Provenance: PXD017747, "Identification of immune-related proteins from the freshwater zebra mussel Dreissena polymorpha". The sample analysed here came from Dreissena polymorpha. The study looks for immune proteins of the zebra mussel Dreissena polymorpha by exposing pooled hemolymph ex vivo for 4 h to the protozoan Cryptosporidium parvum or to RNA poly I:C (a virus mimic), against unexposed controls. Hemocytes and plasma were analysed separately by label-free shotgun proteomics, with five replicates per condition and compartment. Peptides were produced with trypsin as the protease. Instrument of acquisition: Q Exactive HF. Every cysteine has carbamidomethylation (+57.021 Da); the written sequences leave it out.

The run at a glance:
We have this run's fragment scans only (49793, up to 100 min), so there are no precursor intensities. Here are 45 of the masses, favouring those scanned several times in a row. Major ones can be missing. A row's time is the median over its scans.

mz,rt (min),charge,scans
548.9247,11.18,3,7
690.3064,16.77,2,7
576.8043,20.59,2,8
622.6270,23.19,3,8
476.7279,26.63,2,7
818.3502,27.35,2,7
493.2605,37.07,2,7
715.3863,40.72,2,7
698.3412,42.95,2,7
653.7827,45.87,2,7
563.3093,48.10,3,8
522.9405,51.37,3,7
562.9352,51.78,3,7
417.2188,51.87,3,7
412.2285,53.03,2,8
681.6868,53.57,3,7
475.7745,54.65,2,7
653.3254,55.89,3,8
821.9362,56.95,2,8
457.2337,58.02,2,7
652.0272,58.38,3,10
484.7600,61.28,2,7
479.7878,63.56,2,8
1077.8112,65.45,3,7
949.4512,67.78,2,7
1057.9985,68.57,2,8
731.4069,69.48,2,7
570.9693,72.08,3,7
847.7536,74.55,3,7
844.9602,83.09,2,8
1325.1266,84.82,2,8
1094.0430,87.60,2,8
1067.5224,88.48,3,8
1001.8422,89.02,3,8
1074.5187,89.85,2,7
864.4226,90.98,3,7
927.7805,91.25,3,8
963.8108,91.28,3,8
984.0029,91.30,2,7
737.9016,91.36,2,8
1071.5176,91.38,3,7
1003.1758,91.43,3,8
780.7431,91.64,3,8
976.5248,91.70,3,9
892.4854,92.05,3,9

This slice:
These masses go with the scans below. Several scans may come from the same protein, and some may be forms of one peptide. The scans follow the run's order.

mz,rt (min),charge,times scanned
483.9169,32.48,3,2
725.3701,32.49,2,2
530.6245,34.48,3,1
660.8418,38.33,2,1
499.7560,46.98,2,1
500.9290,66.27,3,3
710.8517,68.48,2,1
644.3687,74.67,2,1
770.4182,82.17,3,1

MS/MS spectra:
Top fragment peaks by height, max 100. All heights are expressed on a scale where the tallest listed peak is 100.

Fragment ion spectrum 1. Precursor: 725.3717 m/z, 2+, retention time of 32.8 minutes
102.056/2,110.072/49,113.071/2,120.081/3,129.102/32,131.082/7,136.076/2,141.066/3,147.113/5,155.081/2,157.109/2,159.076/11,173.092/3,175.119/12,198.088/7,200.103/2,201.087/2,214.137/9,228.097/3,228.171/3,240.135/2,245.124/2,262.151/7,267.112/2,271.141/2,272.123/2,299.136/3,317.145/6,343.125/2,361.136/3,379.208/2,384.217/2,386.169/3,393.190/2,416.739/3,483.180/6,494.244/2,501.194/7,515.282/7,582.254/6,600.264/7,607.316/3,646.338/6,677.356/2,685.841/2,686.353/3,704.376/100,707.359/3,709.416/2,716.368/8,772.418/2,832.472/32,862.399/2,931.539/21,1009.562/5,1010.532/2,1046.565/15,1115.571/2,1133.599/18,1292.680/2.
Peptide matches:
- GTGTSDVKPLTMSR	high, 99%
Ion assignments:
* 704.376 = y6
* 832.472 = y7
* 931.539 = y8
* 1133.599 = y10
* 1046.565 = y9
* 175.119 = y1
* 159.076 = b2
* 716.368 = p-H2O^2
* 501.194 = b6-H2O
* 600.264 = b7-H2O
* 198.088 = b3-H2O
* 262.151 = y2
* 131.082 = a2
* 317.145 = b4
* 646.338 = y12^2
* 416.739 = y7^2
* 141.066 = b2-H2O
* 299.136 = b4-H2O
* 228.171 = internal-VK
* 386.169 = b5-H2O
* 361.136 = internal-GTSD
* 494.244 = y4
* 393.190 = y3
* 157.109 = y1-H2O
* 245.124 = y2-NH3

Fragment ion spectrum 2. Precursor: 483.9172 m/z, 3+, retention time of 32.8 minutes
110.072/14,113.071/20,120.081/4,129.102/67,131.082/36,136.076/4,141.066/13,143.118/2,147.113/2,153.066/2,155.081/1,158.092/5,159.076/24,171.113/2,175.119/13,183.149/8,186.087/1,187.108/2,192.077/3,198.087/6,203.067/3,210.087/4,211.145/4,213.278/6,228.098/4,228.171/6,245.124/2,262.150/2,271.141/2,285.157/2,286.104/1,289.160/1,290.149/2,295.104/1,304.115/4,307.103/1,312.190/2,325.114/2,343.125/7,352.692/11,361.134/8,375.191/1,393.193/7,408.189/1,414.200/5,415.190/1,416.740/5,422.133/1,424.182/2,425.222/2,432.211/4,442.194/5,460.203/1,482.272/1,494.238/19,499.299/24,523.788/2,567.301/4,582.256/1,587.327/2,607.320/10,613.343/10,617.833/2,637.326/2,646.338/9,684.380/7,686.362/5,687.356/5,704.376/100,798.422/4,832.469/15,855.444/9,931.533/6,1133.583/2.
The same neutral mass as scan 1, in a different charge state and at about the same time. Recurring here: that scan's y3, y4, y6, y7, y7^2, y8, y10 and y12^2.
Peptide matches:
- GTGTSDVKPLTMSR	high, 99%
Ion assignments:
* 704.376 = y6
* 131.082 = a2
* 159.076 = b2
* 494.238 = y4
* 832.469 = y7
* 141.066 = b2-H2O
* 175.119 = y1
* 352.692 = y6^2
* 607.320 = y5
* 646.338 = y12^2
* 183.149 = internal-PL-CO
* 361.134 = internal-GTSD
* 393.193 = y3
* 198.087 = b3-H2O
* 931.533 = y8
* 228.171 = internal-VK
* 687.356 = y6-NH3
* 686.362 = y6-H2O
* 416.740 = y7^2
* 158.092 = y1-NH3
* 567.301 = y10^2
* 304.115 = internal-TSD
* 211.145 = internal-PL
* 203.067 = internal-SD
* 262.150 = y2
* 312.190 = internal-PLT
* 523.788 = y9^2
* 245.124 = y2-NH3
* 637.326 = y12-H2O^2
* 1133.583 = y10
* 617.833 = y11^2
* 286.104 = internal-TSD-H2O

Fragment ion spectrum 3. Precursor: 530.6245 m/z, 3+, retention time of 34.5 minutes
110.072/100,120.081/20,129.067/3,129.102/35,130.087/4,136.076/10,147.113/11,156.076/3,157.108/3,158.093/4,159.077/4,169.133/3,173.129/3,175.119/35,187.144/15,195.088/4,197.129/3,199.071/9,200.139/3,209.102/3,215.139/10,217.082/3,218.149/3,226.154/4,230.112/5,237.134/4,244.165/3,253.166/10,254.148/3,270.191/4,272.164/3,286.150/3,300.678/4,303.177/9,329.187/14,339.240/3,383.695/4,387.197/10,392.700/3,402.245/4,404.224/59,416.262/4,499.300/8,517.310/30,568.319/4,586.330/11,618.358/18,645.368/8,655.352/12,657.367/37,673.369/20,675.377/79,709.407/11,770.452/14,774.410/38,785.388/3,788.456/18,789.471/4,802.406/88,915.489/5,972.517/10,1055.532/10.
Peptide matches:
- LRQTSSELGTITQR	high, 99%
Ion assignments:
* 802.406 = b7
* 675.377 = y6
* 404.224 = y3
* 774.410 = a7
* 657.367 = y6-H2O
* 175.119 = y1
* 517.310 = y4
* 673.369 = b6
* 618.358 = y5
* 788.456 = y7
* 187.144 = internal-TI-CO
* 329.187 = y6-H2O^2
* 770.452 = y7-H2O
* 655.352 = b6-H2O
* 586.330 = b5
* 387.197 = y3-NH3
* 215.139 = internal-TI
* 253.166 = b2-NH3
* 972.517 = b9
* 303.177 = y2
* 199.071 = internal-SE-H2O
* 645.368 = a6
* 499.300 = b4
* 230.112 = internal-QT
* 915.489 = b8
* 158.093 = y1-NH3
* 159.077 = internal-GT
* 568.319 = b5-H2O
* 270.191 = b2
* 300.678 = y5-H2O^2
* 197.129 = internal-TI-H2O
* 785.388 = b7-NH3
* 286.150 = y2-NH3
* 217.082 = internal-SE
* 157.108 = y1-H2O
* 392.700 = b7-H2O^2

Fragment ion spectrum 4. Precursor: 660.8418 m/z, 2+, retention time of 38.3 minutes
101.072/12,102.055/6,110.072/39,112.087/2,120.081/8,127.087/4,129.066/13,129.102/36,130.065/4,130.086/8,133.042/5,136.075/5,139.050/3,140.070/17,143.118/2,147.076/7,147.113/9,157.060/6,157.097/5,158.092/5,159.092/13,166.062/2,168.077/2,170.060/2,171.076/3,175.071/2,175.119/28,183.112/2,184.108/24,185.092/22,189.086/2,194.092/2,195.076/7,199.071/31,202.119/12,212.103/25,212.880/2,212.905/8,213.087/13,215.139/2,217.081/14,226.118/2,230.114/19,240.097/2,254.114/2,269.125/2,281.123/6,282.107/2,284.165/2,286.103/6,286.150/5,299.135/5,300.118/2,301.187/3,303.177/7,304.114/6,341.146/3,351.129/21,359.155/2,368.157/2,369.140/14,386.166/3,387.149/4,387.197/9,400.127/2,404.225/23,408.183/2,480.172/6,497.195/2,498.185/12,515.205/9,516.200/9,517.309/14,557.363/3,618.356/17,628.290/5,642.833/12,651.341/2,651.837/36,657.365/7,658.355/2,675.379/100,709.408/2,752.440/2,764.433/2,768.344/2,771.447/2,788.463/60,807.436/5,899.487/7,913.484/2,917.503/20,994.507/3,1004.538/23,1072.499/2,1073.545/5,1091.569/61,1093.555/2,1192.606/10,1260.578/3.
Relative to scan 3, the neutral mass is about 269.18 Da lighter. Shared peaks include scan 3's y1, y2, y3, y4, y5, y6 and y7. Moved by the same mass: scan 3's b4 to 230.114 (b2 here).
Peptide matches:
- QTSSELGTITQR	high, 99%
Ion assignments:
* 675.379 = y6
* 1091.569 = y10
* 788.463 = y7
* 651.837 = p-H2O^2
* 199.071 = internal-SE-H2O
* 175.119 = y1
* 212.103 = b2-H2O
* 404.225 = y3
* 1004.538 = y9
* 917.503 = y8
* 230.114 = b2
* 618.356 = y5
* 517.309 = y4
* 217.081 = internal-SE
* 213.087 = b2-NH3
* 202.119 = a2
* 101.072 = a1
* 387.197 = y3-NH3
* 515.205 = b5-H2O
* 657.365 = y6-H2O
* 899.487 = y8-H2O
* 303.177 = y2
* 147.076 = internal-SS-CO
* 304.114 = internal-SSE
* 157.060 = internal-SS-H2O
* 102.055 = imm E
* 286.103 = internal-SSE-H2O
* 299.135 = b3-H2O
* 628.290 = b6-H2O
* 286.150 = y2-NH3
* 158.092 = y1-NH3
* 387.149 = b4-NH3
* 386.166 = b4-H2O
* 171.076 = internal-TS-H2O
* 175.071 = internal-SS
* 658.355 = y6-NH3
* 112.087 = imm R-NH3
* 215.139 = internal-TI
* 300.118 = b3-NH3
* 189.086 = internal-TS

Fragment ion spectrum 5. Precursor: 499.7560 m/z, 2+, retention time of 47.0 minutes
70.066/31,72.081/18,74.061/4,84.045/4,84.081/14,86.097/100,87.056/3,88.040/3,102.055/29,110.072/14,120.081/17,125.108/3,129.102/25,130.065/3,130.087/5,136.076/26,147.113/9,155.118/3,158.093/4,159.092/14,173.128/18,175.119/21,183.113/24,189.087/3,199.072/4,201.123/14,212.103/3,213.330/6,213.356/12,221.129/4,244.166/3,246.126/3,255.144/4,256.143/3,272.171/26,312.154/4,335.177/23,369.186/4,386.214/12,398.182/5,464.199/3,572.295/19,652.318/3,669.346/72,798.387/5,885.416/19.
Peptide matches:
- LSEPWNPR	high, 99%
Ion assignments:
* 86.097 = imm L/I
* 669.346 = y5
* 70.066 = imm P
* 102.055 = imm E
* 272.171 = y2
* 183.113 = b2-H2O
* 335.177 = y5^2
* 175.119 = y1
* 572.295 = y4
* 885.416 = y7
* 173.128 = a2
* 159.092 = imm W
* 201.123 = b2
* 386.214 = y3
* 398.182 = internal-PWN
* 798.387 = y6
* 84.045 = imm E-H2O
* 158.093 = y1-NH3
* 312.154 = b3-H2O
* 255.144 = y2-NH3
* 369.186 = y3-NH3
* 212.103 = internal-NP
* 652.318 = y5-NH3
* 87.056 = imm N

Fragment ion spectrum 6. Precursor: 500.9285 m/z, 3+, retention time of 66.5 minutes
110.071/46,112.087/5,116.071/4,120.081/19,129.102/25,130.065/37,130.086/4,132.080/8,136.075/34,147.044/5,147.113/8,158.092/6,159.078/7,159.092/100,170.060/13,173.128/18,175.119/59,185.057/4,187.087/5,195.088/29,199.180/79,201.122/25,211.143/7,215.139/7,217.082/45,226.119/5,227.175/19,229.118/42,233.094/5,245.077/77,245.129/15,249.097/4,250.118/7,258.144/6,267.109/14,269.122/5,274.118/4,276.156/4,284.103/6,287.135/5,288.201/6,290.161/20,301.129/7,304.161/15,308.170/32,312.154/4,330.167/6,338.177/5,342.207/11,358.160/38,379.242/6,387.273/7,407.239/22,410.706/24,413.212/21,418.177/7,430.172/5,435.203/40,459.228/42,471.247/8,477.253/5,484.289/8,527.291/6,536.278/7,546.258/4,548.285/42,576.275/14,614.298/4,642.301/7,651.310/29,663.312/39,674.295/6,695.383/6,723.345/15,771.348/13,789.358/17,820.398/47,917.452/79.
Peptide matches:
- LLDEIPPFYHEK	high, 99%
Ion assignments:
* 917.452 = y7
* 199.180 = a2
* 820.398 = y6
* 110.071 = imm H
* 459.228 = y7^2
* 358.160 = internal-LDE
* 136.075 = imm Y
* 129.102 = y1-H2O
* 410.706 = y6^2
* 413.212 = y3
* 120.081 = imm F
* 227.175 = b2
* 723.345 = y5
* 576.275 = y4
* 771.348 = internal-PPFYHE
* 342.207 = b3
* 471.247 = b4
* 147.113 = y1
* 642.301 = internal-PPFYH
* 258.144 = y2-H2O
* 674.295 = internal-PFYHE
* 430.172 = internal-YHE
* 130.086 = y1-NH3
* 276.156 = y2

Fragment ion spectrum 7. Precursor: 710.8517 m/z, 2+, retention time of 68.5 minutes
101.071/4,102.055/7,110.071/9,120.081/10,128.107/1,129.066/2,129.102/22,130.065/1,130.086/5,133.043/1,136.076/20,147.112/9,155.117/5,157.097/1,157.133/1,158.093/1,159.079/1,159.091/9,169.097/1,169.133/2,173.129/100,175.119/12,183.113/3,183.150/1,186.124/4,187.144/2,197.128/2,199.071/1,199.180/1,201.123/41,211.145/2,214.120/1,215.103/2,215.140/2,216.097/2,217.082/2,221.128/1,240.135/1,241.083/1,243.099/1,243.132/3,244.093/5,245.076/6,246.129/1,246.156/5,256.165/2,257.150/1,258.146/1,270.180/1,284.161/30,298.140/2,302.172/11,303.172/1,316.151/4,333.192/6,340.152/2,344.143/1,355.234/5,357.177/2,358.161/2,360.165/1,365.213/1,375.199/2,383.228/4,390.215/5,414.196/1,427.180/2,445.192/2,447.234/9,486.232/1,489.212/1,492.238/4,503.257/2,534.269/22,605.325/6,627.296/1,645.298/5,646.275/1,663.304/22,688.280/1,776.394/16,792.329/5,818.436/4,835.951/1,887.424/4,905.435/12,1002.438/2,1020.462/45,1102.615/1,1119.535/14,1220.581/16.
Peptide matches:
- SLTVDELESGGWK	high, 99%
Ion assignments:
* 173.129 = a2
* 1020.462 = y9
* 201.123 = b2
* 284.161 = b3-H2O
* 534.269 = y5
* 129.102 = y1-H2O
* 663.304 = y6
* 1220.581 = y11
* 776.394 = y7
* 1119.535 = y10
* 905.435 = y8
* 302.172 = b3
* 159.091 = imm W
* 447.234 = y4
* 147.112 = y1
* 102.055 = imm E
* 245.076 = internal-DE
* 333.192 = y2
* 390.215 = y3
* 130.086 = y1-NH3
* 316.151 = internal-TVD
* 887.424 = b8
* 383.228 = b4-H2O
* 183.113 = b2-H2O
* 243.132 = internal-EL
* 358.161 = internal-DEL
* 187.144 = internal-LT-CO
* 217.082 = internal-ES
* 197.128 = internal-LT-H2O
* 215.140 = internal-LT
* 445.192 = internal-TVDE
* 298.140 = internal-TVD-H2O
* 340.152 = internal-DEL-H2O
* 215.103 = internal-VD
* 344.143 = internal-VDE
* 199.071 = internal-ES-H2O
* 646.275 = y6-NH3
* 627.296 = b6-H2O

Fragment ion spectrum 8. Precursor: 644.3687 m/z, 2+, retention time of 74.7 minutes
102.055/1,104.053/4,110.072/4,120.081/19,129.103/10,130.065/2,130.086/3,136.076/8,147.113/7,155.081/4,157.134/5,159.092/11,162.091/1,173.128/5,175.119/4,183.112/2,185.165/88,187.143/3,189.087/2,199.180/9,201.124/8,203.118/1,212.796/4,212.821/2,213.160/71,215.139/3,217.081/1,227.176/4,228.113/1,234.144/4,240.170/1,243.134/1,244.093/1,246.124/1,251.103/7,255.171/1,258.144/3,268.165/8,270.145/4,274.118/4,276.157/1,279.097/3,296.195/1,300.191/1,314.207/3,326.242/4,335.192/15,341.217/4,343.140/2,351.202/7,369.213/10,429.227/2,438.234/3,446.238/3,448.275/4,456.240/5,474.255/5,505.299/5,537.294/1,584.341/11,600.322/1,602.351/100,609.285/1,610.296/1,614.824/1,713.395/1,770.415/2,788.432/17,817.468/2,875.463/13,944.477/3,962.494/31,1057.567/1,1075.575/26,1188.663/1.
Peptide matches:
- VLLSSWPGLTSK	high, 99%
Ion assignments:
* 602.351 = y6
* 185.165 = a2
* 213.160 = b2
* 962.494 = y9
* 1075.575 = y10
* 788.432 = y7
* 335.192 = y3
* 875.463 = y8
* 159.092 = imm W
* 584.341 = y6-H2O
* 369.213 = internal-PGLT
* 129.103 = y1-H2O
* 199.180 = internal-LL-CO
* 201.124 = internal-LS
* 268.165 = internal-PGL
* 147.113 = y1
* 505.299 = y5
* 173.128 = internal-LS-CO
* 227.176 = internal-LL
* 448.275 = y4
* 326.242 = b3
* 274.118 = internal-SW
* 155.081 = internal-PG
* 234.144 = y2
* 130.086 = y1-NH3
* 314.207 = internal-LLS
* 215.139 = internal-LT
* 944.477 = y9-H2O
* 438.234 = y8^2
* 187.143 = internal-LT-CO
* 189.087 = internal-TS
* 429.227 = y8-H2O^2
* 183.112 = internal-LS-H2O
* 770.415 = y7-H2O
* 246.124 = internal-SW-CO
* 1057.567 = y10-H2O
* 296.195 = internal-LLS-H2O
* 1188.663 = y11

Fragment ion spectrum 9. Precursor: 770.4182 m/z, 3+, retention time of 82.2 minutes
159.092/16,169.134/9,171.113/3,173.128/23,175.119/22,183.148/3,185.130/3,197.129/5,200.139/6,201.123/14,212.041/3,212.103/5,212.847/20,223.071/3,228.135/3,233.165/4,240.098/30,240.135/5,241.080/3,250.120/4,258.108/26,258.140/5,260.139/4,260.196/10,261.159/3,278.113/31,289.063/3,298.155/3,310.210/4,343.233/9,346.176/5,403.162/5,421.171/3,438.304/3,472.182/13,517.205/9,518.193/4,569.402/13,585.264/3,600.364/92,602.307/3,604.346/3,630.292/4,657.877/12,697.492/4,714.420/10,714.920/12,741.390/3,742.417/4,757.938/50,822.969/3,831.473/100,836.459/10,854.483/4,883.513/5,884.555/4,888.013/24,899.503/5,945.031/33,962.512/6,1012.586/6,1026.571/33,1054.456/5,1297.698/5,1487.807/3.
Peptide matches:
- EQYNIFSIDGILSGQTVIRR	fairly high, 90%
Ion assignments:
* 831.473 = y15^2
* 600.364 = y11^2
* 757.938 = y14^2
* 1026.571 = y18^2
* 945.031 = y17^2
* 278.113 = internal-YN
* 240.098 = b2-H2O
* 258.108 = b2
* 888.013 = y16^2
* 173.128 = internal-SI-CO
* 175.119 = y1
* 201.123 = internal-SI
* 714.920 = y13^2 iso1
* 657.877 = y12^2
* 714.420 = y13^2
* 517.205 = b4-H2O
* 200.139 = internal-NI-CO
* 1012.586 = y9-NH3
* 403.162 = b3-H2O
* 899.503 = y8-NH3
* 518.193 = b4-NH3
* 233.165 = internal-IF-CO
* 250.120 = internal-YN-CO
* 630.292 = b5-H2O
* 241.080 = b2-NH3
* 228.135 = internal-NI
* 261.159 = internal-IF
* 171.113 = internal-GI
* 421.171 = b3

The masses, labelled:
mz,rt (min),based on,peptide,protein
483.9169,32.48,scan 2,GTGTSDVKPLTMSR,a variant or close relative of Fibrinogen C-terminal domain-containing protein (A0A9D4CHP6)
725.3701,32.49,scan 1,GTGTSDVKPLTMSR,a variant or close relative of Fibrinogen C-terminal domain-containing protein (A0A9D4CHP6)
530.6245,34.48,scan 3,LRQTSSELGTITQR,Fibrinogen C-terminal domain-containing protein (A0A9D4CHP6)
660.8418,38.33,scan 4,QTSSELGTITQR,Fibrinogen C-terminal domain-containing protein (A0A9D4CHP6)
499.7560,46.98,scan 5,LSEPWNPR,Fibrinogen C-terminal domain-containing protein (A0A9D4CHP6)
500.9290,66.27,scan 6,LLDEIPPFYHEK,Fibrinogen C-terminal domain-containing protein (A0A9D4CHP6)
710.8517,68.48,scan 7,SLTVDELESGGWK,Fibrinogen C-terminal domain-containing protein (A0A9D4CHP6)
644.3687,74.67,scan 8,VLLSSWPGLTSK,Fibrinogen C-terminal domain-containing protein (A0A9D4CHP6)
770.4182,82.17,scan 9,EQYNIFSIDGILSGQTVIRR,Fibrinogen C-terminal domain-containing protein (A0A9D4CHP6)

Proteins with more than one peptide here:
- Scans 1, 2, 3, 4, 5, 6, 7, 8 and 9: 8 peptides of Fibrinogen C-terminal domain-containing protein (DPMN_051349, A0A9D4CHP6) or of its close relatives.